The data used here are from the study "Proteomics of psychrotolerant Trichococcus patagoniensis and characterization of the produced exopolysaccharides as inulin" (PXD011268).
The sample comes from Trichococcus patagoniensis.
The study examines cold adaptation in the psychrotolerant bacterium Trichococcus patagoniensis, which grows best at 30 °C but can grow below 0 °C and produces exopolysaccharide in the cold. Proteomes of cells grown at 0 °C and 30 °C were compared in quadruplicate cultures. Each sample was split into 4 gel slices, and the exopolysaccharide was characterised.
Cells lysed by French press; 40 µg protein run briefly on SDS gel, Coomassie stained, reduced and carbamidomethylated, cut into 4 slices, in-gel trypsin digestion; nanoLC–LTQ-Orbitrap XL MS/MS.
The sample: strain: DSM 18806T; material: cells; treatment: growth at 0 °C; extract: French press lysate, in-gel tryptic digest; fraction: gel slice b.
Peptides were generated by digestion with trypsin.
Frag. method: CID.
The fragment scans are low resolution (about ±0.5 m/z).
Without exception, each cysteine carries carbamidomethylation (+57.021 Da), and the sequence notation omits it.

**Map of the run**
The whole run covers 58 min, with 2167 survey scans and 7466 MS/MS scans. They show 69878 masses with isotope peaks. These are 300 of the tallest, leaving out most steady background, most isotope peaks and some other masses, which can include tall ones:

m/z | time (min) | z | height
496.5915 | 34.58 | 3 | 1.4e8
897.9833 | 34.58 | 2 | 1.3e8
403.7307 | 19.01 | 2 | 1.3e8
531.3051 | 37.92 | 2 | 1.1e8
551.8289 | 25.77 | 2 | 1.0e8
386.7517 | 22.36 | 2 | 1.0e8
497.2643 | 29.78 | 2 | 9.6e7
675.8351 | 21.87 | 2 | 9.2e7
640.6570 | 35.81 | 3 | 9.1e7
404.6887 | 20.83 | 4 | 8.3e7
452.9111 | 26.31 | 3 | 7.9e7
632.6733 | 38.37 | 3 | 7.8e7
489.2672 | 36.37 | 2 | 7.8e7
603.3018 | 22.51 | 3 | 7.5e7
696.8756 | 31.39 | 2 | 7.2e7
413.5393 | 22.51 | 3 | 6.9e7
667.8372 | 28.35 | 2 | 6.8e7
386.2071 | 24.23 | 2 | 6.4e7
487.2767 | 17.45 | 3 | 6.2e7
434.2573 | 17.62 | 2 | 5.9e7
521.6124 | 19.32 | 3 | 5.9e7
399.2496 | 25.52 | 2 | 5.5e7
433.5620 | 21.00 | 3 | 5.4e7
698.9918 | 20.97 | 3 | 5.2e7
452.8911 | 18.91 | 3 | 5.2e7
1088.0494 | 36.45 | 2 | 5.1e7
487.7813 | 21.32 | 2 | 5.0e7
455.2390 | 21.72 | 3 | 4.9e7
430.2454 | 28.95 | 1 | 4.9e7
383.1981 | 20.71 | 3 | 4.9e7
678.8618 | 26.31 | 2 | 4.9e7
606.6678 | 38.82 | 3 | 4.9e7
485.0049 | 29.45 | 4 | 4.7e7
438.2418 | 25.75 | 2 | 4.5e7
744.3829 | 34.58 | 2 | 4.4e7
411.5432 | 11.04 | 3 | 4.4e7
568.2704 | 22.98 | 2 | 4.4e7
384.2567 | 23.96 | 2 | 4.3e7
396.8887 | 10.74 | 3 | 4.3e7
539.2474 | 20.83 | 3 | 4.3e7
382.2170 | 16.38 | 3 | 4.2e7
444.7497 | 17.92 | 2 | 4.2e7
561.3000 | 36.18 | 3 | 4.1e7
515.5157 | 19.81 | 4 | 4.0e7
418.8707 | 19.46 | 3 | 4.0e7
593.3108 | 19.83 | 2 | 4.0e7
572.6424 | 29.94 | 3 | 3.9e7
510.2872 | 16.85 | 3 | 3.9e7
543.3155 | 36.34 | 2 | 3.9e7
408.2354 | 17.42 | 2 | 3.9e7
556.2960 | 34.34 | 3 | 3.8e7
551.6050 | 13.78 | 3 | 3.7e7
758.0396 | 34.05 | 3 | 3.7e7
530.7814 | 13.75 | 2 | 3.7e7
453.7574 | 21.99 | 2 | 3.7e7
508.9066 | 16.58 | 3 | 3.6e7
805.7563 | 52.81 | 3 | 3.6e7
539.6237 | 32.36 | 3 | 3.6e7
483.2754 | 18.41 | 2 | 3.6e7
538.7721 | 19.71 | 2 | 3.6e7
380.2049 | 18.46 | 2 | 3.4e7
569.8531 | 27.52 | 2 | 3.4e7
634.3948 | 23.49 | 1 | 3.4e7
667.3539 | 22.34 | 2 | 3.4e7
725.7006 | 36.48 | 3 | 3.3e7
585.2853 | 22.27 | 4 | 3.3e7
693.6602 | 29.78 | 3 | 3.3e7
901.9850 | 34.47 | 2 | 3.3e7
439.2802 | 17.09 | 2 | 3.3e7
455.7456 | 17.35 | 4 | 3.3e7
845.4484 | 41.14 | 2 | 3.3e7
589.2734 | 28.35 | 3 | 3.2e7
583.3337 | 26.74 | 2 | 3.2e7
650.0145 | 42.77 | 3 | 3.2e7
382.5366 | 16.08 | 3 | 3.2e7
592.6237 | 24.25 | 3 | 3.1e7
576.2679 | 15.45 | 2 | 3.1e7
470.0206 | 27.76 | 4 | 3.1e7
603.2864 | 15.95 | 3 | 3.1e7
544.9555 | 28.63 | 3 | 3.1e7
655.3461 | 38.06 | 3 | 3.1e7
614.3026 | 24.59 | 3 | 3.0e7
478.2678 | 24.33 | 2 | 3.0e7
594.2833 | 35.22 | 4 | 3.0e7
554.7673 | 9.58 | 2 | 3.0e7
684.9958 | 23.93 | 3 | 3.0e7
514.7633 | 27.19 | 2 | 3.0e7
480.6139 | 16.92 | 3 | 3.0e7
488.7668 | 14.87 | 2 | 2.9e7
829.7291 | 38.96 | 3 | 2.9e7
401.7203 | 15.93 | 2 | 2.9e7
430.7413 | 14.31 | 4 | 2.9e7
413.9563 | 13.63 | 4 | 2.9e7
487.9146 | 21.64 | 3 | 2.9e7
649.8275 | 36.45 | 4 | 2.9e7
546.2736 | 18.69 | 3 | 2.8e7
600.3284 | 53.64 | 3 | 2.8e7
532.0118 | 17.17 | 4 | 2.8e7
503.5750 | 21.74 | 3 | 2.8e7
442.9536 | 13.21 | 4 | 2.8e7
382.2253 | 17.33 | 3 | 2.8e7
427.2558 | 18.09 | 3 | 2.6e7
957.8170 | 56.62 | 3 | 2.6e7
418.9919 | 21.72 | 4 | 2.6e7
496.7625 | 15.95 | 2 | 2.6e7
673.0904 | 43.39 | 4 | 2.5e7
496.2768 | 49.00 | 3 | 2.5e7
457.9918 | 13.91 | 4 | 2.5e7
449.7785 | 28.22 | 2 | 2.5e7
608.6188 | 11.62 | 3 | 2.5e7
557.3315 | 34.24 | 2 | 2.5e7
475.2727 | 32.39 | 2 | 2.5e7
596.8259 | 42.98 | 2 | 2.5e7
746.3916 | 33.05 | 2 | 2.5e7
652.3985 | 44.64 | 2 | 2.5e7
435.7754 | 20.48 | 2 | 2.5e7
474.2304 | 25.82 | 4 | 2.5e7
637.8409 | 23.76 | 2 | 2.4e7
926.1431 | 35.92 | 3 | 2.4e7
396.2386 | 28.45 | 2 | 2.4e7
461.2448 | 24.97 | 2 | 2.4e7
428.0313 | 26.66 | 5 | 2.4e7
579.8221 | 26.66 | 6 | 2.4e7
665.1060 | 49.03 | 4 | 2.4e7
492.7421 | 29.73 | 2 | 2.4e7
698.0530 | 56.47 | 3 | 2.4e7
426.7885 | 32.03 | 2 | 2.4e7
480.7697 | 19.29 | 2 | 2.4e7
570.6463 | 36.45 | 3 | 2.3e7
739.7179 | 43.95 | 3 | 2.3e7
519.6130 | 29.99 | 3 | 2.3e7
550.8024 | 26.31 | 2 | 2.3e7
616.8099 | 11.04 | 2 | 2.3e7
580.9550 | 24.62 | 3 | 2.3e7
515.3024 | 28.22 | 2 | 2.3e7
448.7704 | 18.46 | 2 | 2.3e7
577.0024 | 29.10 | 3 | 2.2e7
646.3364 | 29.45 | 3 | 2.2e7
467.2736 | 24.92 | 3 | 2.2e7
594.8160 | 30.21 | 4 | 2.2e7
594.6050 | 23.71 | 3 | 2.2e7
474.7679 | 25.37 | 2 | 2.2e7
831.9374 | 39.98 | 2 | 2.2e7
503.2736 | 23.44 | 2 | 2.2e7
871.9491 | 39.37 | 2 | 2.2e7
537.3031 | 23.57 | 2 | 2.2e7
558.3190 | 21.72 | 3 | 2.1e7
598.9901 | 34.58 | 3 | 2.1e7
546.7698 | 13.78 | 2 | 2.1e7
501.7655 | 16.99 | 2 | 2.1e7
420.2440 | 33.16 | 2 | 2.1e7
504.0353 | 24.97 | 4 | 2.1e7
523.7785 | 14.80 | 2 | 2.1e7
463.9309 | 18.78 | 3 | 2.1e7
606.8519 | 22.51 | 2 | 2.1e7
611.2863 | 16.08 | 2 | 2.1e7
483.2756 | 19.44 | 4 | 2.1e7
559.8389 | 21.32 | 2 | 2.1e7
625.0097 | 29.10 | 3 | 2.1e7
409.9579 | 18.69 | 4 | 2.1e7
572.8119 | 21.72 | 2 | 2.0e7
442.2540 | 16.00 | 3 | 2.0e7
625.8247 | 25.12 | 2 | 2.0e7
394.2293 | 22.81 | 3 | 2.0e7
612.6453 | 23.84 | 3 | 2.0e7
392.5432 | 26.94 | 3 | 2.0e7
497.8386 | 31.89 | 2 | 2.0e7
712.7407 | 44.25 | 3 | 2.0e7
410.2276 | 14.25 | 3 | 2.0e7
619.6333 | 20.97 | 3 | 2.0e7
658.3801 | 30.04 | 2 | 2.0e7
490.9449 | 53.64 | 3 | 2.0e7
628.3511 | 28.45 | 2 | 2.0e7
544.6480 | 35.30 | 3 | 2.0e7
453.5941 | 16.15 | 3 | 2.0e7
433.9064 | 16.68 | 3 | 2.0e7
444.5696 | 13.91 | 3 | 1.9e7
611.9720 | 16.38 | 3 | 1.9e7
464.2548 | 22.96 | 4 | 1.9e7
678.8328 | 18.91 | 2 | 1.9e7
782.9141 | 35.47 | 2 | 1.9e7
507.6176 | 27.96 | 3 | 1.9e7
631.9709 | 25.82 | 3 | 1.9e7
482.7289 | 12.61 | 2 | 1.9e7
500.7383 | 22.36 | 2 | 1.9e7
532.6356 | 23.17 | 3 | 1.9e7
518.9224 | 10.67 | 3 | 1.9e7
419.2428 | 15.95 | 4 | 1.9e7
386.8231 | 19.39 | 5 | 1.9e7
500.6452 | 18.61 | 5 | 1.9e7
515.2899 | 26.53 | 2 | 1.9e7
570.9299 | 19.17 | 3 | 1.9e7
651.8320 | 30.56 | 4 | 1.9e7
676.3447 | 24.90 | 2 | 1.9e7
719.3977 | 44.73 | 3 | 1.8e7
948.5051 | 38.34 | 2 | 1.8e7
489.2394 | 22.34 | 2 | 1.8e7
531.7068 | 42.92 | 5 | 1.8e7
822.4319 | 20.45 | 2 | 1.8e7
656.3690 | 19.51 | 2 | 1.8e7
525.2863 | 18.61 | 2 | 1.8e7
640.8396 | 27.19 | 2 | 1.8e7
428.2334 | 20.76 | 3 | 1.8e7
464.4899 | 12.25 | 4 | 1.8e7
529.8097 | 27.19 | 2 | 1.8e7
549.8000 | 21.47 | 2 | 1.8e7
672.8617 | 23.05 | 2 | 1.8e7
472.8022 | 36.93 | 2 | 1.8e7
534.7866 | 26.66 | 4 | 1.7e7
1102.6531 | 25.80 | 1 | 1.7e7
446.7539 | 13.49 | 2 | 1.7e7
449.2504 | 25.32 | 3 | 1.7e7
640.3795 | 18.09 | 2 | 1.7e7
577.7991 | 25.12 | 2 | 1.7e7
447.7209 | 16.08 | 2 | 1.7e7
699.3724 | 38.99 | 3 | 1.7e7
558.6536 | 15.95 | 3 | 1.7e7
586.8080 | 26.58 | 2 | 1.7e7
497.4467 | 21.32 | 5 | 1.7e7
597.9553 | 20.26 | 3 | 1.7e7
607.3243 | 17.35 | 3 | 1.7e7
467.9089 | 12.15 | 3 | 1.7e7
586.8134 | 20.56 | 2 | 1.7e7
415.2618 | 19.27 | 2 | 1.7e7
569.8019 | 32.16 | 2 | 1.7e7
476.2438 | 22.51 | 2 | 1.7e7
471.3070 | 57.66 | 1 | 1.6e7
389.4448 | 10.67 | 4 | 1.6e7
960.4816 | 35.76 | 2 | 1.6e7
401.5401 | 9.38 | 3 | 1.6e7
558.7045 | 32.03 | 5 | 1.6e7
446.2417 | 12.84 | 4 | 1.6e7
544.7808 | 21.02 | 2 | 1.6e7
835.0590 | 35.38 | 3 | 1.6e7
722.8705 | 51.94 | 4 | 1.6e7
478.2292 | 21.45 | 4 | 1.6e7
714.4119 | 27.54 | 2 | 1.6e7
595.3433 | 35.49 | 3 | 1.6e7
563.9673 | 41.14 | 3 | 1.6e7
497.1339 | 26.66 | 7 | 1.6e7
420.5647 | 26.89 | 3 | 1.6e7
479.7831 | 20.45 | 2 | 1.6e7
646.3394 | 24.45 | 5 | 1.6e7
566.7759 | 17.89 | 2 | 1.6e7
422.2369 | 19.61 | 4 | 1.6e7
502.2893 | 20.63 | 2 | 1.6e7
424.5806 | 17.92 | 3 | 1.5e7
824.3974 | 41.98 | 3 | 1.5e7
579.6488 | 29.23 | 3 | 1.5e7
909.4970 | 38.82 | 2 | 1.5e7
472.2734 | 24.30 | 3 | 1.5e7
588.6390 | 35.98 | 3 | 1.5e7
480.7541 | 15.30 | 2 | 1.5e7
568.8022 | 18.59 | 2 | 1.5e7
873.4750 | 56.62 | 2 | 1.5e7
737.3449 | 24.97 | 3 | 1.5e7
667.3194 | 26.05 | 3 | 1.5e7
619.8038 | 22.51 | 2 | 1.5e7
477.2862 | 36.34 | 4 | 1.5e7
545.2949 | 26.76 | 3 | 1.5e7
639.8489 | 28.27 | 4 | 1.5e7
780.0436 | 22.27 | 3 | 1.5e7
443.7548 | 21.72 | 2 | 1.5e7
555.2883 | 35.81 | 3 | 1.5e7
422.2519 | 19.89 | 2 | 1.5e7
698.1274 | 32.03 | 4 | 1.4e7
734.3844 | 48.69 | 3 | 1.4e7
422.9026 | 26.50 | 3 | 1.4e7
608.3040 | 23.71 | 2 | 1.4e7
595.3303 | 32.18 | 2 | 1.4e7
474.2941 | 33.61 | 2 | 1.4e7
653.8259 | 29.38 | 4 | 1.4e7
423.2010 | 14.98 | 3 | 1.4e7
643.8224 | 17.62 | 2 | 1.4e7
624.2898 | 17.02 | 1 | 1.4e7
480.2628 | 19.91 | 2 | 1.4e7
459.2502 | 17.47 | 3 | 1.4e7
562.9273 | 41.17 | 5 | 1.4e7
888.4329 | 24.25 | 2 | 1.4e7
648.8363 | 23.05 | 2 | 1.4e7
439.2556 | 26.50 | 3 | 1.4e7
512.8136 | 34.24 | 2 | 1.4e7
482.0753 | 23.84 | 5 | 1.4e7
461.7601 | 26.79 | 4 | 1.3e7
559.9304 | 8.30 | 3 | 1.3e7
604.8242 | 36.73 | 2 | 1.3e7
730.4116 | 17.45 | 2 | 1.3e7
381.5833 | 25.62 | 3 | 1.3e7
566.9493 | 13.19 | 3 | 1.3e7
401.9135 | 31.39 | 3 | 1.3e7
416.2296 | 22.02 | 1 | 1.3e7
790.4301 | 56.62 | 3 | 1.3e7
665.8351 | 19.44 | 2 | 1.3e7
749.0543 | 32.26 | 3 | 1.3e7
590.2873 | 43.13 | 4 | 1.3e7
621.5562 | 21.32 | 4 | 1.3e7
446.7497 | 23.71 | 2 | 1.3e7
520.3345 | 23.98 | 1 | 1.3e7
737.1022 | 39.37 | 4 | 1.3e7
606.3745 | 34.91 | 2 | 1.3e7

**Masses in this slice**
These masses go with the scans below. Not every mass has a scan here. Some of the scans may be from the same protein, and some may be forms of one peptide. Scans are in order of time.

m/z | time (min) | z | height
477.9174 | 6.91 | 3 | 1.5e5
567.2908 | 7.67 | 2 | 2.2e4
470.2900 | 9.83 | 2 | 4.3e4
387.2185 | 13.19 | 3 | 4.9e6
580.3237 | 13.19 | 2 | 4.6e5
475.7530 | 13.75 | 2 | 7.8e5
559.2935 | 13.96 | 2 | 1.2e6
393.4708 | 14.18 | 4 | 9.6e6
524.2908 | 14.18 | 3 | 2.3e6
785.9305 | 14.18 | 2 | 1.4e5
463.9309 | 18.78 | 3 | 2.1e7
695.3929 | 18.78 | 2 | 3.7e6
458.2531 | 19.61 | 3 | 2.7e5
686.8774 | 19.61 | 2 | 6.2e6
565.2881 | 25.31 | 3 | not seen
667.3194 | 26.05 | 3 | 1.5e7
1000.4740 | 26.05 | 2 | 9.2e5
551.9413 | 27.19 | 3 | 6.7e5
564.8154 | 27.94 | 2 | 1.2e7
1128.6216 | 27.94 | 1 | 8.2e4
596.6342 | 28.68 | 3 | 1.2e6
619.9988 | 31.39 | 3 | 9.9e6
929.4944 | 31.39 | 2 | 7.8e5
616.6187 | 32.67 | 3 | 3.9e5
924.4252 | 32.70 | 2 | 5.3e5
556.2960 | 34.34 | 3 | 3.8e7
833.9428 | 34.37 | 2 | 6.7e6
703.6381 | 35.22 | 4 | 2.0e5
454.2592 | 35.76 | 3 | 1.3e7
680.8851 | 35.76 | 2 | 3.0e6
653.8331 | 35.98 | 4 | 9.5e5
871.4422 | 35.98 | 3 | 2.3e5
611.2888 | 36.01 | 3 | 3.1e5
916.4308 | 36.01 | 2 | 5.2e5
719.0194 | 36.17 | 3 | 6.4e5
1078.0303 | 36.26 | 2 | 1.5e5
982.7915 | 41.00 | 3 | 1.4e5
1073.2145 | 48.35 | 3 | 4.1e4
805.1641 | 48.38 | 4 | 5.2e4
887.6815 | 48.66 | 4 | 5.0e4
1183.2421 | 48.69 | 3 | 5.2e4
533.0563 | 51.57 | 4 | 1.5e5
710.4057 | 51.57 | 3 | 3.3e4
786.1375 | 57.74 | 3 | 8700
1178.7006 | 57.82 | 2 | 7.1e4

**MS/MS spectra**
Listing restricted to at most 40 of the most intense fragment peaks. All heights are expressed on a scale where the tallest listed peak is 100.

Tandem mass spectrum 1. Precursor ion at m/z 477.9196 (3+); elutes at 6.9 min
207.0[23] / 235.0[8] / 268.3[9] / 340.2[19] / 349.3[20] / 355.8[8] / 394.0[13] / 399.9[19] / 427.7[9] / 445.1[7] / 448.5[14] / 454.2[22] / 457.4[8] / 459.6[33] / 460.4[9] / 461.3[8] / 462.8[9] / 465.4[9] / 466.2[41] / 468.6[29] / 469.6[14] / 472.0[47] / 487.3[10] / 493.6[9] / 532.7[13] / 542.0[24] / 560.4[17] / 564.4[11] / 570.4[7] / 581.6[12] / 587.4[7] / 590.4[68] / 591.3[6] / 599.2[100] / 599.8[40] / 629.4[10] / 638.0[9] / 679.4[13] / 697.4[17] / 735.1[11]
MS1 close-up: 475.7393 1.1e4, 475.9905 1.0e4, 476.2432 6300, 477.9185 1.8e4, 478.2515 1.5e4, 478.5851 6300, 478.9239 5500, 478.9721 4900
Assignment: AYDEKKHTGNIR, 0.99
Matched peaks: y(4) at 459.6, y(5) at 560.4, y(6) at 697.4, y(6)++ at 349.3, y(9)++ at 542.0, y(10)++ at 599.2, b(2) at 235.0, b(8)++ at 487.3, b(11)++ at 629.4, a(2) at 207.0, y(10)-H2O++ or b(5)-NH3 at 590.4, precursor-H2O+++ at 472.0, y(4) isotope at 460.4

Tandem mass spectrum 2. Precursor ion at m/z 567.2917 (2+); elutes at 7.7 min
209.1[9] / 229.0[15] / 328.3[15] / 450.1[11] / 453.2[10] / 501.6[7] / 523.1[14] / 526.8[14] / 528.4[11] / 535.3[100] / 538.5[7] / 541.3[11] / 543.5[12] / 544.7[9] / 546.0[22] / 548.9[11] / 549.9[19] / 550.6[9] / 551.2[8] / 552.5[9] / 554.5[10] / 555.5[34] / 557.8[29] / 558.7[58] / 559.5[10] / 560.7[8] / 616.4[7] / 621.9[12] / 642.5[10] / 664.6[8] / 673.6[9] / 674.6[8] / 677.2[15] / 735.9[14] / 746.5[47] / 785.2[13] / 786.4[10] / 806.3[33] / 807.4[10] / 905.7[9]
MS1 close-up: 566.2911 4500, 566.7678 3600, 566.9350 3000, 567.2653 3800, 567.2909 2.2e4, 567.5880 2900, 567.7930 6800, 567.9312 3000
Assignment: NNVEQVM(+15.99)KR, 0.98
Matched peaks: y(3) at 450.1, y(5) at 677.2, y(6) at 806.3, y(7)++ at 453.2, b(2) at 229.0, b(3) at 328.3, y(6) isotope at 807.4

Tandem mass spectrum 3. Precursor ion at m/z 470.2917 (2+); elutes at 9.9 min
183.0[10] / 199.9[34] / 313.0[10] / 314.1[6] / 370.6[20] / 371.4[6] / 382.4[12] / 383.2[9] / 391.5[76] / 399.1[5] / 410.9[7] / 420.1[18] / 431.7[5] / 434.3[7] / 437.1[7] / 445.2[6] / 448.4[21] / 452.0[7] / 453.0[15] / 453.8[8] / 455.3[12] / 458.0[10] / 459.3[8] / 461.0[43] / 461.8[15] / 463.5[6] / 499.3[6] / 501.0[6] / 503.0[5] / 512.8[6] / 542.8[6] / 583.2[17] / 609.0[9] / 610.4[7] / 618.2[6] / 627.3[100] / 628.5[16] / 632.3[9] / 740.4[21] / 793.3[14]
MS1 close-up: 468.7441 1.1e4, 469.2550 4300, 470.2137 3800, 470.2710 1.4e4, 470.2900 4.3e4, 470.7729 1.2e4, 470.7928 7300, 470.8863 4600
Assignment: AQIPVRQK, 0.90
Matched peaks: y(5) at 627.3, y(6) at 740.4, y(6)++ at 370.6, b(2) at 199.9, b(3) at 313.0, b(7) at 793.3, b(2)-NH3 at 183.0, precursor-H2O++ at 461.0, y(5) isotope at 628.5

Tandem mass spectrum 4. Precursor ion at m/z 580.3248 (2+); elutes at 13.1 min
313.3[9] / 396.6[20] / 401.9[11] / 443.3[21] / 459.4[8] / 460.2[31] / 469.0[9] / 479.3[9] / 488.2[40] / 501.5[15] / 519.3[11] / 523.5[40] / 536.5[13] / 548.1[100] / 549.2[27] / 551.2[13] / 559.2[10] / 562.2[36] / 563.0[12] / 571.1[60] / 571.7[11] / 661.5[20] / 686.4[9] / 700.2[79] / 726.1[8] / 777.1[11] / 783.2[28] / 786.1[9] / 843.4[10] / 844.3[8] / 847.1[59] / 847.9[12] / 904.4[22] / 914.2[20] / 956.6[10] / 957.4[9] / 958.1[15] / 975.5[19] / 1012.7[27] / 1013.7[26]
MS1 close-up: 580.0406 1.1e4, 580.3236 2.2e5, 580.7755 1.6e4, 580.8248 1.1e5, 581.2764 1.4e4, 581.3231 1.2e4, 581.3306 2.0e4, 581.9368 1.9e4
Assignment: IAKM(+15.99)PEVEVK, 0.99
Matched peaks: y(6) at 700.2, y(7) at 847.1, y(8) at 975.5, y(8)++ at 488.2, y(9)++ at 523.5, b(3) at 313.3, b(4) at 460.2, b(6) at 686.4, b(8) at 914.2, b(4)-NH3 at 443.3, precursor-H2O++ at 571.1, y(7) isotope at 847.9

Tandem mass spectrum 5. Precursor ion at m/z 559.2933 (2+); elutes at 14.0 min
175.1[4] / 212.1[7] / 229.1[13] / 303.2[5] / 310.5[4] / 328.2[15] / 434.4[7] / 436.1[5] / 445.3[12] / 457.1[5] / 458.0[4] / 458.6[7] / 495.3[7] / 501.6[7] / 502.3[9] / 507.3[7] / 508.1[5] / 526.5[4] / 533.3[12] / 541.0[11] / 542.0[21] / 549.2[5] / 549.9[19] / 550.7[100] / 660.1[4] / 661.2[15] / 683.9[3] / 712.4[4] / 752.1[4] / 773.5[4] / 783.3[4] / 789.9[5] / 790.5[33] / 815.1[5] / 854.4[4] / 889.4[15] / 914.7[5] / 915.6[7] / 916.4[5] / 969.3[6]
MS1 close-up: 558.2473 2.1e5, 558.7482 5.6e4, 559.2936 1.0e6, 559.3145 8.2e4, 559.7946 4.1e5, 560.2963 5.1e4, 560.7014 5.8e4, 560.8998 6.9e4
Relative to scan 2, the neutral mass is about 16.00 Da lighter. Shared peaks include that scan's b(2) and b(3). Shifted by that mass, divided by the ion's charge: scan 2's y(3) to 434.4, y(5) to 661.2, y(6) to 790.5, y(7)++ to 445.3.
Assignment: NNVEQVMKR, 0.99
Matched peaks: y(1) at 175.1, y(2) at 303.2, y(3) at 434.4, y(4) at 533.3, y(5) at 661.2, y(6) at 790.5, y(7) at 889.4, y(7)++ at 445.3, y(8)++ at 502.3, b(2) at 229.1, b(3) at 328.2, b(4) at 457.1, b(7) at 815.1, y(6)-NH3 at 773.5, b(2)-NH3 at 212.1, precursor-H2O++ at 550.7

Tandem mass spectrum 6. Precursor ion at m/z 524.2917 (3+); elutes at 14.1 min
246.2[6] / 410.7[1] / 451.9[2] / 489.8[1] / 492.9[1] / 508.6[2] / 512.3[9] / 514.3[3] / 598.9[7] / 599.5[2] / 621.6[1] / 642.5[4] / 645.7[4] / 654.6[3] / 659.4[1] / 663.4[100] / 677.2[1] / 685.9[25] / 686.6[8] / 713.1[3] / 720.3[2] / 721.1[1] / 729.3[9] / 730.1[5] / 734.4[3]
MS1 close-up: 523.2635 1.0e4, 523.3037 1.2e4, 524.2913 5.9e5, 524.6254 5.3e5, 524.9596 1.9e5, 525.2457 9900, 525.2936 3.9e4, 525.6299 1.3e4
Assignment: LSSSPDRIPTRDVK, 0.99
Matched peaks: y(2) at 246.2, y(10)++ at 598.9, y(11)++ at 642.5, y(12)++ at 685.9, y(13)++ at 729.3, b(12)++ at 663.4, b(13)++ at 713.1

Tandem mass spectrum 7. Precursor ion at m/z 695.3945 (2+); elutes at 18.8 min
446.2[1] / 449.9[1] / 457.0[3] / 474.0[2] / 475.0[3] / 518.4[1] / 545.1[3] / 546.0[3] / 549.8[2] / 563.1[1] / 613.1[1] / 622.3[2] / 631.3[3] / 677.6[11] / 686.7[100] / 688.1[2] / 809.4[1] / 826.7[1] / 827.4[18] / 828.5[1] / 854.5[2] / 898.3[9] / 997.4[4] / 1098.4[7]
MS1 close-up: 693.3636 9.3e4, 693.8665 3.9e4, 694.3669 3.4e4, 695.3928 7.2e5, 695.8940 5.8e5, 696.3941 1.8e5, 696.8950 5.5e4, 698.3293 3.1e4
Assignment: QYTVAPVIKNEK, 0.99
Matched peaks: y(7) at 827.4, y(8) at 898.3, y(9) at 997.4, y(10) at 1098.4, y(10)++ at 549.8, b(4)-H2O at 474.0, b(4)-NH3 at 475.0, b(5)-H2O at 545.1, b(5)-NH3 at 546.0, precursor-H2O++ at 686.7, y(7) isotope at 828.5

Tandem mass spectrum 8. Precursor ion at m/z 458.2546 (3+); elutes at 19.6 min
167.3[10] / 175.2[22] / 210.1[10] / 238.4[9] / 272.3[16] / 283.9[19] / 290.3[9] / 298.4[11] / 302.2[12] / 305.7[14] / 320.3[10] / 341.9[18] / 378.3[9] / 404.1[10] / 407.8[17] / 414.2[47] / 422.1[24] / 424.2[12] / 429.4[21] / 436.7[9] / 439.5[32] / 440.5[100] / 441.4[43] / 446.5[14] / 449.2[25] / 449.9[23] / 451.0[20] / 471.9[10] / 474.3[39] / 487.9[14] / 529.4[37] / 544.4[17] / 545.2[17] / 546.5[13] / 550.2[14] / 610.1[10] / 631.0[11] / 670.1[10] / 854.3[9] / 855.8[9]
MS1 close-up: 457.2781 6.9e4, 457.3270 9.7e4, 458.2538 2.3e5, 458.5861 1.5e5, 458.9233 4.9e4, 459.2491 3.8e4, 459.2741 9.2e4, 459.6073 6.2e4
Assignment: (-17.03)-QYTVAPVIKNEK, 0.85
Matched peaks: y(7)++ at 414.2, y(8)++ at 449.9, y(10)++ at 550.2

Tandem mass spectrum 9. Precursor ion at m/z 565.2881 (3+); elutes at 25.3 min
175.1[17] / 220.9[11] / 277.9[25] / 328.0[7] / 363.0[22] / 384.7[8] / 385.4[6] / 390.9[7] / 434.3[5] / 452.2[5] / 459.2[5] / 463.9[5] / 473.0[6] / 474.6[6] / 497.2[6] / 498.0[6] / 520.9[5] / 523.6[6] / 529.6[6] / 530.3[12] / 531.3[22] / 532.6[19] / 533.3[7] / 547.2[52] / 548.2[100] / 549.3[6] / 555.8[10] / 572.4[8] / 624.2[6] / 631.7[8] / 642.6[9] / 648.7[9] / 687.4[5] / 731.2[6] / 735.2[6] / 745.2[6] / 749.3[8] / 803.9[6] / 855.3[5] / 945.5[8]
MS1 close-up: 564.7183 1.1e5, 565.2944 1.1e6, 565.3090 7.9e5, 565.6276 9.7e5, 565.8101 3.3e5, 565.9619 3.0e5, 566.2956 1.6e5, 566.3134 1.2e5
Assignment: YGKLDATDEEVIAAAK, 0.90
Matched peaks: y(6) at 572.4, y(9) at 945.5, b(2) at 220.9, b(3)++ at 175.1, b(7) at 749.3, b(9)++ at 497.2, a(4) at 434.3

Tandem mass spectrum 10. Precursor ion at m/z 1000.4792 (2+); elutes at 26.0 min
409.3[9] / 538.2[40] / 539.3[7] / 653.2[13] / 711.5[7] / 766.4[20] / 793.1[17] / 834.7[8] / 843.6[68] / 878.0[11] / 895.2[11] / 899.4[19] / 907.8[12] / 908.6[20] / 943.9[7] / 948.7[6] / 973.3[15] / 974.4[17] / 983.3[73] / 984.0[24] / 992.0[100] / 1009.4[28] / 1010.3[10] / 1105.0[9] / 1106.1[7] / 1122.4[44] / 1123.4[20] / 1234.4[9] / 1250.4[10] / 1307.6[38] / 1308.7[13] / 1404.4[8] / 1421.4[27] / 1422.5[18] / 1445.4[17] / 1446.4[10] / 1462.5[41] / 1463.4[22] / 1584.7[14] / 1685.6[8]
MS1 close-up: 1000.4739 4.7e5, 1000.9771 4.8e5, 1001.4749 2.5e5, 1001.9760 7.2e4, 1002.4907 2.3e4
Assignment: NAETYNGKLNELDEAYR, 0.99
Matched peaks: y(3) at 409.3, y(4) at 538.2, y(5) at 653.2, y(6) at 766.4, y(7) at 895.2, y(8) at 1009.4, y(9) at 1122.4, y(10) at 1250.4, y(11) at 1307.6, y(12)++ at 711.5, y(13) at 1584.7, y(13)++ at 793.1, y(14) at 1685.6, y(14)++ at 843.6, y(15)++ at 907.8, y(16)++ at 943.9, b(11) at 1234.4, b(13) at 1462.5, b(9)-H2O at 973.3, b(9)-NH3 at 974.4, y(4) isotope at 539.3, y(8) isotope at 1010.3, y(9) isotope at 1123.4, y(11) isotope at 1308.7, b(13) isotope at 1463.4

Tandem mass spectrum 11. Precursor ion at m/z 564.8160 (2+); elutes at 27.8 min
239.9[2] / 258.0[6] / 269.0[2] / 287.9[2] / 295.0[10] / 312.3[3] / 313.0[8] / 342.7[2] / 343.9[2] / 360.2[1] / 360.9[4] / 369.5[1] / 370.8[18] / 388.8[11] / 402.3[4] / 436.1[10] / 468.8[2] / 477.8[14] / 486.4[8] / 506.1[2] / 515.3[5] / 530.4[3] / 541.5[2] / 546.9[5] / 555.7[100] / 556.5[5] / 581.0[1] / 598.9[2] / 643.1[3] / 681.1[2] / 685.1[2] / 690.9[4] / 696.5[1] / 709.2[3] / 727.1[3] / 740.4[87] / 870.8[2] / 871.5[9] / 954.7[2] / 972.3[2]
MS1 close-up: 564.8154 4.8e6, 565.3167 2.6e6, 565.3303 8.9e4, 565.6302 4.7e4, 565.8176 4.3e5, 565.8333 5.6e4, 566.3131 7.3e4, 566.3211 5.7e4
Assignment: VGTMPLQNLR, 0.99
Matched peaks: y(3) at 402.3, y(5) at 643.1, y(6) at 740.4, y(7) at 871.5, y(7)++ at 436.1, y(8) at 972.3, y(8)++ at 486.4, y(9)++ at 515.3, b(3) at 258.0, b(4) at 388.8, b(7) at 727.1, y(8)-H2O++ at 477.8, b(7)-H2O at 709.2, a(4) at 360.9, y(6)++ or b(4)-H2O at 370.8, precursor-H2O++ at 555.7

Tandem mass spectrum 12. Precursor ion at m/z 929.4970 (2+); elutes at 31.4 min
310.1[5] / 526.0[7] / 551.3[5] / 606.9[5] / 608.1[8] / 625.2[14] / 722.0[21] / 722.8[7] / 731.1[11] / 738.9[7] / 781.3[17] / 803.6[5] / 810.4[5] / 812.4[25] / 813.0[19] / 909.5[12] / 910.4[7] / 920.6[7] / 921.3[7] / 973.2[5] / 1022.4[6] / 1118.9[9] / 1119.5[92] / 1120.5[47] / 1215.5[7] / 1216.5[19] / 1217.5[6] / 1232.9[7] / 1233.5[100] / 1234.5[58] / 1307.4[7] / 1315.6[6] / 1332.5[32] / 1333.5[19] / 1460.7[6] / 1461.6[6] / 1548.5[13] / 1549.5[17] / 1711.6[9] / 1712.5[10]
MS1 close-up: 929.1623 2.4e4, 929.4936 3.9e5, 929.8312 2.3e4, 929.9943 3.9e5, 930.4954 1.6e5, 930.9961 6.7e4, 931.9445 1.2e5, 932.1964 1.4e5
Assignment: SFYQVNPIQTEKLYK, 0.99
Matched peaks: y(2) at 310.1, y(4) at 551.3, y(6) at 781.3, y(7) at 909.5, y(8) at 1022.4, y(9) at 1119.5, y(10) at 1233.5, y(11) at 1332.5, y(12) at 1460.7, y(12)++ at 731.1, y(13)++ at 812.4, b(4) at 526.0, b(5) at 625.2, b(11) at 1307.4, b(13) at 1548.5, b(14) at 1711.6, y(10)-H2O at 1215.5, y(10)-NH3 at 1216.5, y(11)-NH3 at 1315.6, b(5)-H2O at 606.9, b(5)-NH3 at 608.1, a(8) at 921.3, b(6)-NH3 or y(12)-H2O++ at 722.0, precursor-H2O++ at 920.6, y(7) isotope at 910.4, y(9) isotope at 1120.5, y(10)-NH3 isotope at 1217.5, y(10) isotope at 1234.5, y(11) isotope at 1333.5, y(12) isotope at 1461.6, b(14) isotope at 1712.5

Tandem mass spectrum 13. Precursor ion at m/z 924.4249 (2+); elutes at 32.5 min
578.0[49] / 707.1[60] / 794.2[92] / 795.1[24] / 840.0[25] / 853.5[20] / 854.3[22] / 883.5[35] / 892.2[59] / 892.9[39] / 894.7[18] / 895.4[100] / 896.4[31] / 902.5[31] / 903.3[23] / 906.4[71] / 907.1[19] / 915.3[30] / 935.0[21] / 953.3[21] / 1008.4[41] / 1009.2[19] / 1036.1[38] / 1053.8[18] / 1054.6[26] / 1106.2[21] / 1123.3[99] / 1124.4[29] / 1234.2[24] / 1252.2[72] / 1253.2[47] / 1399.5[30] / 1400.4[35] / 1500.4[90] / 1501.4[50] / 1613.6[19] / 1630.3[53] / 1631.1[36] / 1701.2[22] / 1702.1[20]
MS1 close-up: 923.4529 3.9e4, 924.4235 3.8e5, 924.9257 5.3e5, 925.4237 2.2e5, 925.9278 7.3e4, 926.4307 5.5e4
Assignment: M(+15.99)TVTFEDLTSEGM(+15.99)GVAK, 0.99
Matched peaks: y(6) at 578.0, y(7) at 707.1, y(8) at 794.2, y(9) at 895.4, y(10) at 1008.4, y(11) at 1123.3, y(12) at 1252.2, y(13) at 1399.5, y(14) at 1500.4, b(7) at 840.0, b(8) at 953.3, b(15) at 1630.3, y(11)-NH3 at 1106.2, y(12)-H2O at 1234.2, precursor-H2O++ at 915.3, y(8) isotope at 795.1, y(9) isotope at 896.4, y(10) isotope at 1009.2, y(11) isotope at 1124.4, y(12) isotope at 1253.2, y(14) isotope at 1501.4

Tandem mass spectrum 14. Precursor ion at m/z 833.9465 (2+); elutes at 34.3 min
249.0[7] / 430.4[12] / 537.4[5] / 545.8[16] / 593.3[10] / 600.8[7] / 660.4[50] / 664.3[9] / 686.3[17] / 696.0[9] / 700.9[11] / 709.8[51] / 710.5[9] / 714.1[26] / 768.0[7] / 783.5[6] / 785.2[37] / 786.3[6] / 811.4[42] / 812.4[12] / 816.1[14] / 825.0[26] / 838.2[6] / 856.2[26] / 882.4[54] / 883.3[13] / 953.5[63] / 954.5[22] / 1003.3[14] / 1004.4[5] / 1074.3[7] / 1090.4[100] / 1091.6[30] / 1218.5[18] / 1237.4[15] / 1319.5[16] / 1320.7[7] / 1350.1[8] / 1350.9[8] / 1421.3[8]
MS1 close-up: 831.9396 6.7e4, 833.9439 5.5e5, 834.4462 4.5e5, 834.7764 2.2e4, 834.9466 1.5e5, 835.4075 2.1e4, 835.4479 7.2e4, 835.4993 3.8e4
Assignment: TFVTQHAAFAYLAAR, 0.99
Matched peaks: y(4) at 430.4, y(5) at 593.3, y(6) at 664.3, y(7) at 811.4, y(8) at 882.4, y(9) at 953.5, y(10) at 1090.4, y(10)++ at 545.8, y(11) at 1218.5, y(12) at 1319.5, y(12)++ at 660.4, y(13)++ at 709.8, y(14)++ at 783.5, b(2) at 249.0, b(6) at 714.1, b(7) at 785.2, b(8) at 856.2, b(9) at 1003.3, b(10) at 1074.3, b(11) at 1237.4, y(13)-H2O++ at 700.9, b(6)-H2O at 696.0, b(7)-NH3 at 768.0, b(8)-H2O at 838.2, a(6) at 686.3, precursor-H2O++ at 825.0, b(7) isotope at 786.3, y(7) isotope at 812.4, y(8) isotope at 883.3, y(9) isotope at 954.5, b(9) isotope at 1004.4, y(10) isotope at 1091.6

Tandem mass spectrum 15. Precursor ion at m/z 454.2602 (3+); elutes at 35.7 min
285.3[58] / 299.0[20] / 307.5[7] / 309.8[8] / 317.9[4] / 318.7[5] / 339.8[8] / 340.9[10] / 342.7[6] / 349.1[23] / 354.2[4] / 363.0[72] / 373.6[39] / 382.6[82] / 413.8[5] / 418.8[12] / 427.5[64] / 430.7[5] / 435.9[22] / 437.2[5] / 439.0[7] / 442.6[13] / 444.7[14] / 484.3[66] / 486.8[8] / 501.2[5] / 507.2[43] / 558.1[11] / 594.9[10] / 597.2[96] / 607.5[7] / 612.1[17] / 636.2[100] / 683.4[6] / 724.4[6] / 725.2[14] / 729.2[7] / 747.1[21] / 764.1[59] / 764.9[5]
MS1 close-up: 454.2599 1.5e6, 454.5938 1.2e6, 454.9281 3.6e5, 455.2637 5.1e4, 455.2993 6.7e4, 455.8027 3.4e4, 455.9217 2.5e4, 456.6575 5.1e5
Assignment: VRDILQEFNVK, 0.99
Matched peaks: y(4) at 507.2, y(5) at 636.2, y(5)++ at 318.7, y(6) at 764.1, y(6)++ at 382.6, b(4) at 484.3, b(5) at 597.2, b(5)++ at 299.0, b(6) at 725.2, b(6)++ at 363.0, b(7)++ at 427.5, b(8)++ at 501.2, b(9)++ at 558.1, y(8)-H2O++ at 486.8, b(7)-H2O++ at 418.8

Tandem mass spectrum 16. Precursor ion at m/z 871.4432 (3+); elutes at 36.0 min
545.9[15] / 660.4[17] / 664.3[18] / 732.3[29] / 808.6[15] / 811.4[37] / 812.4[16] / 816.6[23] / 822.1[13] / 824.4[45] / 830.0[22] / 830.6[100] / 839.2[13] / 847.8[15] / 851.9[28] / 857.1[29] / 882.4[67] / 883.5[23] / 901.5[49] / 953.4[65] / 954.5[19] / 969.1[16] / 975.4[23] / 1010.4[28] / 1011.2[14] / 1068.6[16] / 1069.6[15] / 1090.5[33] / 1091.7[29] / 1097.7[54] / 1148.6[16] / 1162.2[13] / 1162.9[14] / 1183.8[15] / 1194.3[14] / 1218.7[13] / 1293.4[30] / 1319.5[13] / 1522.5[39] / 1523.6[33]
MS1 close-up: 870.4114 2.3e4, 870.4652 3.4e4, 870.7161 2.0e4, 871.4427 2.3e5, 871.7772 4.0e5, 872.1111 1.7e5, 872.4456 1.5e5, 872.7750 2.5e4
Relative to scan 14, this peptide measures about 945.43 Da heavier. Shared peaks include scan 14's y(7), y(8), y(9), y(10), y(10)++, y(11), y(12) and y(12)++.
Assignment: AAFEGAENRTFVTQHAAFAYLAAR, 0.99
Matched peaks: y(6) at 664.3, y(7) at 811.4, y(8) at 882.4, y(9) at 953.4, y(10) at 1090.5, y(10)++ at 545.9, y(11) at 1218.7, y(12) at 1319.5, y(12)++ at 660.4, y(17)++ at 969.1, y(20)++ at 1097.7, y(20)+++ at 732.3, y(21)++ at 1162.2, y(22)+++ at 824.4, y(23)+++ at 847.8, b(12) at 1293.4, b(14) at 1522.5, b(15)++ at 830.6, b(17)++ at 901.5, b(18)++ at 975.4, b(19)++ at 1010.4, b(21)++ at 1148.6, b(22)++ at 1183.8, b(16)-H2O++ at 857.1, y(7) isotope at 812.4, y(8) isotope at 883.5, y(9) isotope at 954.5, b(14) isotope at 1523.6

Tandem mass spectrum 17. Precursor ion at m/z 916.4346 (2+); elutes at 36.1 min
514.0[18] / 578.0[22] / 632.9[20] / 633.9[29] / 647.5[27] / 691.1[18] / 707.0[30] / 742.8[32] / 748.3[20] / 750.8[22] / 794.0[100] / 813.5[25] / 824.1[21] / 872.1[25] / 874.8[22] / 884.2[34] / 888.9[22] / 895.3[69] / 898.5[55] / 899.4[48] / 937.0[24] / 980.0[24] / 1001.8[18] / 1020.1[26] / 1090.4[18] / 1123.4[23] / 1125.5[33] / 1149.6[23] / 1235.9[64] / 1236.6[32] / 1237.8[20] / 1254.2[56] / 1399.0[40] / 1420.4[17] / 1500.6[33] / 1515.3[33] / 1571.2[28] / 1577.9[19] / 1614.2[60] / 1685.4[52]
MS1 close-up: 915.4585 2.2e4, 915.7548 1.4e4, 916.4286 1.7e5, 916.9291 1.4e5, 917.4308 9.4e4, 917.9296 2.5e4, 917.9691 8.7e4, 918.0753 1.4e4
Relative to scan 13, this peptide measures about 15.98 Da lighter. The peaks in common include scan 13's y(6), y(7), y(8), y(9), y(11) and y(14). Moved by the same mass: scan 13's b(7) to 824.1, b(8) to 937.0.
Assignment: MTVTFEDLTSEGM(+15.99)GVAK, 0.99
Matched peaks: y(6) at 578.0, y(7) at 707.0, y(8) at 794.0, y(9) at 895.3, y(11) at 1123.4, y(14) at 1500.6, y(14)++ at 750.8, b(7) at 824.1, b(8) at 937.0, b(11) at 1254.2, b(14) at 1515.3, b(16) at 1685.4, b(6)-H2O at 691.1, b(9)-H2O at 1020.1

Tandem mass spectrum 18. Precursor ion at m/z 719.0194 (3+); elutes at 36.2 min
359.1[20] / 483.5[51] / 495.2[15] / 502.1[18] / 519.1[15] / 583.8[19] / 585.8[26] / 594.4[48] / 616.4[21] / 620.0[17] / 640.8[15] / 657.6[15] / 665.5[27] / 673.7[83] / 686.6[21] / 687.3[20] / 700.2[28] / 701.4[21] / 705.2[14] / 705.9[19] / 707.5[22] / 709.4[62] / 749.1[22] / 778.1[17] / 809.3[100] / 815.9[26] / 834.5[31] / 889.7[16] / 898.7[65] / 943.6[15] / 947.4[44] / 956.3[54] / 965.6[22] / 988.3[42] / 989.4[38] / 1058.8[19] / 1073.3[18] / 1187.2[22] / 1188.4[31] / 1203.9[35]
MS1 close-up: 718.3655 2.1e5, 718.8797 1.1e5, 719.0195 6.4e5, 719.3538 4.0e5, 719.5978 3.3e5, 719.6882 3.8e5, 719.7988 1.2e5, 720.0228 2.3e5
Assignment: TNTHELIPMENFQIQDPK, 0.90
Matched peaks: y(3) at 359.1, y(8)++ at 495.2, y(11)++ at 673.7, b(7) at 809.3, b(9)++ at 519.1, b(10)++ at 583.8, b(11)++ at 640.8, b(14)++ at 834.5, b(15)++ at 898.7, b(16)++ at 956.3, y(10)-H2O++ at 616.4, b(12)-H2O++ at 705.2, b(16)-H2O++ at 947.4, b(13)++ or y(13)-H2O++ at 778.1

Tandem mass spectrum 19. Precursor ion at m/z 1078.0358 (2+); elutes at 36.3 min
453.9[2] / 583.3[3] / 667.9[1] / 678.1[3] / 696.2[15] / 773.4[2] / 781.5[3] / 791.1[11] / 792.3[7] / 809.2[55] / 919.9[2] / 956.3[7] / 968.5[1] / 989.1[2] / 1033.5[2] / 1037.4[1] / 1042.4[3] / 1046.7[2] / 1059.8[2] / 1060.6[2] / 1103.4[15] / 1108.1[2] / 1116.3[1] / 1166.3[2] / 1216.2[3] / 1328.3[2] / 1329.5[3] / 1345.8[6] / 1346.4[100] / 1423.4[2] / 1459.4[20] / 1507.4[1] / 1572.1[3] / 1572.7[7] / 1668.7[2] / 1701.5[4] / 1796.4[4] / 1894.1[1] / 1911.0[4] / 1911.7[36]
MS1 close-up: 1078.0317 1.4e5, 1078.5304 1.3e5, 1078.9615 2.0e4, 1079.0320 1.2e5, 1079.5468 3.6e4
Assignment: TNTHELIPMENFQIQDPK, 0.99
Matched peaks: y(11) at 1346.4, y(12) at 1459.4, y(13) at 1572.7, y(14) at 1701.5, b(6) at 696.2, b(7) at 809.2, b(9) at 1037.4, b(10) at 1166.3, b(14) at 1668.7, b(15) at 1796.4, b(16) at 1911.7, b(16)++ at 956.3, y(11)-H2O at 1328.3, y(11)-NH3 at 1329.5, b(6)-H2O at 678.1, b(7)-H2O at 791.1, a(7) at 781.5

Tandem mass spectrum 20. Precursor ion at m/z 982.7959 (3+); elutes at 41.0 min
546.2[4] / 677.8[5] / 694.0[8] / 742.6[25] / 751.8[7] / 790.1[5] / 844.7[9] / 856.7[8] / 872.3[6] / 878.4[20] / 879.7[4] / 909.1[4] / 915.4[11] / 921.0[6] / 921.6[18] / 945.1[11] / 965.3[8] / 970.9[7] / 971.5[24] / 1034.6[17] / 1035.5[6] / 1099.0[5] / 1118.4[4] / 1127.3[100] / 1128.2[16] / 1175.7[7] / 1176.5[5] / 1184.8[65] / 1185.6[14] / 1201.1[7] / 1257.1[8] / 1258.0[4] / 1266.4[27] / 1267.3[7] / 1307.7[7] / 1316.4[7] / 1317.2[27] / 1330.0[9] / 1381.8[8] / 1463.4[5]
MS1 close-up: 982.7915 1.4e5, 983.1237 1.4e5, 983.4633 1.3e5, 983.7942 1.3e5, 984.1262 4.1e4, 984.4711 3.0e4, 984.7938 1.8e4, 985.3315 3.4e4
Assignment: NAETYN(+0.98)GKLNELDEAYRAAFEGAENR, 0.60; or NAETYNGKLN(+0.98)ELDEAYRAAFEGAENR, 0.15
The fragments leave the site open.
Matched peaks for the leading candidate: y(5) at 546.2, y(12)++ at 677.8, y(13)++ at 742.6, y(15)++ at 856.7, y(16)++ at 921.0, y(18)++ at 1034.6, y(19)++ at 1099.0, y(20)++ at 1127.3, y(20)+++ at 751.8, y(21)++ at 1184.8, y(21)+++ at 790.1, y(22)++ at 1266.4, y(22)+++ at 844.7, y(23)+++ at 878.4, y(25)+++ at 945.1, b(21)++ at 1201.1, b(24)++ at 1330.0, y(21)-H2O++ at 1175.7, y(23)-H2O++ at 1307.7, y(22)-H2O++ or b(23)-NH3++ at 1257.1

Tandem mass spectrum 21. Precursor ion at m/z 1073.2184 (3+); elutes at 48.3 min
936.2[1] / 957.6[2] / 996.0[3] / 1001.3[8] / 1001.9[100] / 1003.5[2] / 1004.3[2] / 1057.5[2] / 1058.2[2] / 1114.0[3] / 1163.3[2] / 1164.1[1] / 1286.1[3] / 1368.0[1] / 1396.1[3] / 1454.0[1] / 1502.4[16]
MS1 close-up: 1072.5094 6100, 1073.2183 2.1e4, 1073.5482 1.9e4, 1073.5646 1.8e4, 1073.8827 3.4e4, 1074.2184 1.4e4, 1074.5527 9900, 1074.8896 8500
Assignment: TLPDGYNMVLNEEANNVSQGEKQLLTIAR, 0.90
Matched peaks: y(19)++ at 1057.5, y(20)++ at 1114.0, y(23)++ at 1286.1, y(25)++ at 1396.1, y(27)++ at 1502.4, y(27)+++ at 1001.9

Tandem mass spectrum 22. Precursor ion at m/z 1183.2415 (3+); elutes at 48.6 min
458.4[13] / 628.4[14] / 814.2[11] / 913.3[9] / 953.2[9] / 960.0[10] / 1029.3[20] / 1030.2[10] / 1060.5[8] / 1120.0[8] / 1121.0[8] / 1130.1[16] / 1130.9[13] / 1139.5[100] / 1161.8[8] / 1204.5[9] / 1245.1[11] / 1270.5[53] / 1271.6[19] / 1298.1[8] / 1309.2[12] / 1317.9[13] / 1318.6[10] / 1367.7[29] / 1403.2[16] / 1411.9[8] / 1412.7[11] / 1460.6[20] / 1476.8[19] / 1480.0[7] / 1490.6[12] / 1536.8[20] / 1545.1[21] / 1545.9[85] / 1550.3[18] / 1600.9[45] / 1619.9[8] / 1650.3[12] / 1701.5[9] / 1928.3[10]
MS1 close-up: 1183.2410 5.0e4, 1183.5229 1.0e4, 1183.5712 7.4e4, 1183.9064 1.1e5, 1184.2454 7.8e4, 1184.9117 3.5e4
Assignment: M(+15.99)TVTFEDLTSEGM(+15.99)GVAKVEGYPLFVADGLPGER, 0.99
Matched peaks: y(4) at 458.4, y(6) at 628.4, y(8) at 814.2, y(9) at 913.3, y(10) at 1060.5, y(14) at 1490.6, y(15) at 1619.9, y(23)++ at 1204.5, y(25)++ at 1298.1, y(27)++ at 1412.7, y(28)++ at 1476.8, y(29)++ at 1550.3, y(30)++ at 1600.9, y(31)++ at 1650.3, b(8) at 953.2, b(23)++ at 1245.1, b(24)++ at 1317.9, b(25)++ at 1367.7, b(27)++ at 1460.6, b(29)++ at 1545.9, b(24)-H2O++ at 1309.2, b(28)-H2O++ at 1480.0, b(29)-H2O++ at 1536.8, b(19)++ or y(20)-NH3++ at 1029.3, b(21)++ or y(22)++ at 1139.5, y(12) or b(11) at 1270.5, b(26)++ or y(27)-H2O++ at 1403.2

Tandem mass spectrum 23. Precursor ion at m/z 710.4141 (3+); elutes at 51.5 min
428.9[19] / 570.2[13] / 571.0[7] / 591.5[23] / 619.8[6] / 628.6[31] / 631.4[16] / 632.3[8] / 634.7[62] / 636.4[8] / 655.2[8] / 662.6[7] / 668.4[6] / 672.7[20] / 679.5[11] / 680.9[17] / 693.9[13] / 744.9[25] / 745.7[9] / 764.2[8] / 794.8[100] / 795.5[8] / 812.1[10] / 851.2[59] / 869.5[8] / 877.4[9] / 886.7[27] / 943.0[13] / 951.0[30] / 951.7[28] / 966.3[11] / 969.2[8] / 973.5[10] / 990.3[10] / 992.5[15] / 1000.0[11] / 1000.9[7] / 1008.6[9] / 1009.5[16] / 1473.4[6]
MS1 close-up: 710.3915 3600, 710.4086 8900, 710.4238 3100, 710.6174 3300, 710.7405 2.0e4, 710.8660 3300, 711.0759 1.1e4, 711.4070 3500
Against scan 15, the neutral mass is about 768.46 Da heavier. The peaks in common include that scan's y(5) and y(6). Moved by the same mass, divided by the ion's charge: that scan's b(7)++ to 812.1 (b(14)++ here).
Assignment: IDEAIVKVRDILQEFNVK, 0.90
Matched peaks: y(5) at 636.4, y(6) at 764.2, y(7) at 877.4, y(10)++ at 631.4, y(11)++ at 680.9, y(12)++ at 744.9, y(13)++ at 794.8, y(14)++ at 851.2, y(15)++ at 886.7, y(15)+++ at 591.5, y(16)++ at 951.0, y(16)+++ at 634.7, y(17)++ at 1008.6, b(10)++ at 570.2, b(14)++ at 812.1, b(17)++ at 992.5, y(8)-NH3 at 973.5, b(16)+++ or y(16)-H2O+++ at 628.6, y(17)-NH3++ or y(17)-H2O++ at 1000.0

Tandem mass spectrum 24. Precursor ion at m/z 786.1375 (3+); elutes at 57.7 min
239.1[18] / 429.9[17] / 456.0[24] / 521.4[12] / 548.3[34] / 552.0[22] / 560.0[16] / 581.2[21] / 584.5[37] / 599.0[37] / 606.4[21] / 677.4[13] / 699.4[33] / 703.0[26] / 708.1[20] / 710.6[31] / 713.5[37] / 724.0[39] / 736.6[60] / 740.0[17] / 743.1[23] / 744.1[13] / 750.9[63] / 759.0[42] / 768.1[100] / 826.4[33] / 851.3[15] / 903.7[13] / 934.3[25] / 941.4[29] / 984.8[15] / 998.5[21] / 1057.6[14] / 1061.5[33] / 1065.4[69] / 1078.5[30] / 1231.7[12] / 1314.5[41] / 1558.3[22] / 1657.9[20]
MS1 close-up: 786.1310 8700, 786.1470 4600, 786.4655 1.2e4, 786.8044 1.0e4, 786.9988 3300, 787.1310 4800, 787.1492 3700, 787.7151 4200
Assignment: IIPAILEALPEVVSIVQNVNPK, 0.90
Matched peaks: y(6) at 699.4, y(9) at 998.5, y(11)++ at 599.0, y(14)++ at 768.1, y(20)++ at 1065.4, b(11)++ at 581.2, b(16) at 1657.9, b(20)++ at 1057.6, y(13)-H2O++ at 703.0, b(18)-H2O++ at 941.4

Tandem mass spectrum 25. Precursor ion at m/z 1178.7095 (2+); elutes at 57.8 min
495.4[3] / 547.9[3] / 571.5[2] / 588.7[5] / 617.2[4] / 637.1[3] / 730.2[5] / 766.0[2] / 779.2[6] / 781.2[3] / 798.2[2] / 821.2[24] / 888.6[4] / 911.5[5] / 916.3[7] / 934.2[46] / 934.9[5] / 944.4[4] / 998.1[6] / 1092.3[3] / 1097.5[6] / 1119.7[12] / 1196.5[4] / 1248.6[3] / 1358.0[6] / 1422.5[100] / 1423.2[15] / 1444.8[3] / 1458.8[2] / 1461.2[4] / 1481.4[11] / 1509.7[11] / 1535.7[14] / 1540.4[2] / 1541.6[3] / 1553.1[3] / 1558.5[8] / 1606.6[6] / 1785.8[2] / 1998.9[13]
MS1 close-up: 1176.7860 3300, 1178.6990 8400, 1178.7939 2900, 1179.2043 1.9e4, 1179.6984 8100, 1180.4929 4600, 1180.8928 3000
Assignment: IIPAILEALPEVVSIVQNVNPK, 0.90
Matched peaks: y(7) at 798.2, y(9) at 998.1, y(10) at 1097.5, y(11) at 1196.5, y(13) at 1422.5, y(14) at 1535.7, y(15) at 1606.6, b(8) at 821.2, b(9) at 934.2, b(15) at 1558.5, b(17) at 1785.8, b(19) at 1998.9, y(7)-NH3 at 781.2, b(9)-H2O at 916.3, b(15)-NH3 at 1541.6

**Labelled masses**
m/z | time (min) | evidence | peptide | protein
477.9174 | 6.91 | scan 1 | AYDEKKHTGNIR | 23S rRNA m(5)U-1939 methyltransferase (A0A2T5IMB5)
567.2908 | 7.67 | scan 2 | NNVEQVM(+15.99)KR | 23S rRNA m(5)U-1939 methyltransferase (A0A2T5IMB5)
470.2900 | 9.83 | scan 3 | AQIPVRQK | 23S rRNA m(5)U-1939 methyltransferase (A0A2T5IMB5)
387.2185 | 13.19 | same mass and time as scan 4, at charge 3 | IAKM(+15.99)PEVEVK | 23S rRNA m(5)U-1939 methyltransferase (A0A2T5IMB5)
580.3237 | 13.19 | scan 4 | IAKM(+15.99)PEVEVK | 23S rRNA m(5)U-1939 methyltransferase (A0A2T5IMB5)
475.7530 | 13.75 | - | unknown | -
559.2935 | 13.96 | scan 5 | NNVEQVMKR | 23S rRNA m(5)U-1939 methyltransferase (A0A2T5IMB5)
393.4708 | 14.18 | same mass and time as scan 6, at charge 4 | LSSSPDRIPTRDVK | 23S rRNA m(5)U-1939 methyltransferase (A0A2T5IMB5)
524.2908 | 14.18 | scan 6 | LSSSPDRIPTRDVK | 23S rRNA m(5)U-1939 methyltransferase (A0A2T5IMB5)
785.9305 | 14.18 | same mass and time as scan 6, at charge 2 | LSSSPDRIPTRDVK | 23S rRNA m(5)U-1939 methyltransferase (A0A2T5IMB5)
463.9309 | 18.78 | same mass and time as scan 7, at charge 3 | QYTVAPVIKNEK | 23S rRNA m(5)U-1939 methyltransferase (A0A2T5IMB5)
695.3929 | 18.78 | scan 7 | QYTVAPVIKNEK | 23S rRNA m(5)U-1939 methyltransferase (A0A2T5IMB5)
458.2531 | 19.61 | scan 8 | (-17.03)-QYTVAPVIKNEK | 23S rRNA m(5)U-1939 methyltransferase (A0A2T5IMB5)
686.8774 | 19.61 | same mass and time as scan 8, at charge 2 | (-17.03)-QYTVAPVIKNEK | 23S rRNA m(5)U-1939 methyltransferase (A0A2T5IMB5)
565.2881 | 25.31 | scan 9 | YGKLDATDEEVIAAAK | ATP-binding cassette subfamily B protein (A0A2T5IPM7)
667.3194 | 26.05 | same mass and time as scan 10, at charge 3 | NAETYNGKLNELDEAYR | Zinc transport system substrate-binding protein (A0A2T5IMP8)
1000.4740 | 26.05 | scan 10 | NAETYNGKLNELDEAYR | Zinc transport system substrate-binding protein (A0A2T5IMP8)
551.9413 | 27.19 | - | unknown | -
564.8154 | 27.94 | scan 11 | VGTMPLQNLR | 23S rRNA m(5)U-1939 methyltransferase (A0A2T5IMB5)
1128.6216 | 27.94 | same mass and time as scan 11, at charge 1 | VGTMPLQNLR | 23S rRNA m(5)U-1939 methyltransferase (A0A2T5IMB5)
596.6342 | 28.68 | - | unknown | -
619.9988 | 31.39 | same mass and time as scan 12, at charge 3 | SFYQVNPIQTEKLYK | 23S rRNA m(5)U-1939 methyltransferase (A0A2T5IMB5)
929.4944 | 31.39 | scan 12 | SFYQVNPIQTEKLYK | 23S rRNA m(5)U-1939 methyltransferase (A0A2T5IMB5)
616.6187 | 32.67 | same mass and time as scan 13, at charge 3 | M(+15.99)TVTFEDLTSEGM(+15.99)GVAK | 23S rRNA m(5)U-1939 methyltransferase (A0A2T5IMB5)
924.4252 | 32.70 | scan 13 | M(+15.99)TVTFEDLTSEGM(+15.99)GVAK | 23S rRNA m(5)U-1939 methyltransferase (A0A2T5IMB5)
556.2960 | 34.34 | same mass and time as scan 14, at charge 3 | TFVTQHAAFAYLAAR | Zinc transport system substrate-binding protein (A0A2T5IMP8)
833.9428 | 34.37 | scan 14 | TFVTQHAAFAYLAAR | Zinc transport system substrate-binding protein (A0A2T5IMP8)
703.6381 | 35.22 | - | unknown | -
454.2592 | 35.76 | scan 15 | VRDILQEFNVK | 23S rRNA m(5)U-1939 methyltransferase (A0A2T5IMB5)
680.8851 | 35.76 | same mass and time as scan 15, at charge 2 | VRDILQEFNVK | 23S rRNA m(5)U-1939 methyltransferase (A0A2T5IMB5)
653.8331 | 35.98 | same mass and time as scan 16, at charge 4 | AAFEGAENRTFVTQHAAFAYLAAR | Zinc transport system substrate-binding protein (A0A2T5IMP8)
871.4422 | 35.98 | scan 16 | AAFEGAENRTFVTQHAAFAYLAAR | Zinc transport system substrate-binding protein (A0A2T5IMP8)
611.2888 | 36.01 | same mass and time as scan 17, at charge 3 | MTVTFEDLTSEGM(+15.99)GVAK | 23S rRNA m(5)U-1939 methyltransferase (A0A2T5IMB5)
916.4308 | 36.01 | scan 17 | MTVTFEDLTSEGM(+15.99)GVAK | 23S rRNA m(5)U-1939 methyltransferase (A0A2T5IMB5)
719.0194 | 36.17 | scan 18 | TNTHELIPMENFQIQDPK | 23S rRNA m(5)U-1939 methyltransferase (A0A2T5IMB5)
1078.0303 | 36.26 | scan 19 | TNTHELIPMENFQIQDPK | 23S rRNA m(5)U-1939 methyltransferase (A0A2T5IMB5)
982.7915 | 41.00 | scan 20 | NAETYN(+0.98)GKLNELDEAYRAAFEGAENR (uncertain) | Zinc transport system substrate-binding protein (A0A2T5IMP8), if the peptide is right
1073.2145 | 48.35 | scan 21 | TLPDGYNMVLNEEANNVSQGEKQLLTIAR | ATP-binding cassette subfamily B protein (A0A2T5IPM7)
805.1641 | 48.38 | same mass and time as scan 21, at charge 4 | TLPDGYNMVLNEEANNVSQGEKQLLTIAR | ATP-binding cassette subfamily B protein (A0A2T5IPM7)
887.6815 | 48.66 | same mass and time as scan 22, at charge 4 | M(+15.99)TVTFEDLTSEGM(+15.99)GVAKVEGYPLFVADGLPGER | 23S rRNA m(5)U-1939 methyltransferase (A0A2T5IMB5)
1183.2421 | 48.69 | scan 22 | M(+15.99)TVTFEDLTSEGM(+15.99)GVAKVEGYPLFVADGLPGER | 23S rRNA m(5)U-1939 methyltransferase (A0A2T5IMB5)
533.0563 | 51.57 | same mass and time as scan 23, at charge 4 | IDEAIVKVRDILQEFNVK | 23S rRNA m(5)U-1939 methyltransferase (A0A2T5IMB5)
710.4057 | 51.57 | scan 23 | IDEAIVKVRDILQEFNVK | 23S rRNA m(5)U-1939 methyltransferase (A0A2T5IMB5)
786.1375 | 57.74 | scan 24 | IIPAILEALPEVVSIVQNVNPK | 23S rRNA m(5)U-1939 methyltransferase (A0A2T5IMB5)
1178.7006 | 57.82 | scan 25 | IIPAILEALPEVVSIVQNVNPK | 23S rRNA m(5)U-1939 methyltransferase (A0A2T5IMB5)

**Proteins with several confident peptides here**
- Scans 1, 2, 3, 4, 5, 6, 7, 8, 11, 12, 13, 15, 17, 18, 19, 22, 23, 24 and 25: 14 peptides of 23S rRNA m(5)U-1939 methyltransferase (C8U37_10689, A0A2T5IMB5). These scans cover residues 4-48, 69-82, 86-95, 105-123, 138-145, 156-203, 233-254 and 288-302 of its 460 residues.
- Scans 9 and 21: 2 peptides of ATP-binding cassette subfamily B protein (C8U37_103171, A0A2T5IPM7). These scans cover residues 476-491 and 501-529 of its 620 residues.
- Scans 10, 14 and 16: 3 peptides of Zinc transport system substrate-binding protein (C8U37_1051, A0A2T5IMP8). These scans cover residues 187-227 of its 322 residues. Scan 20 may belong here too.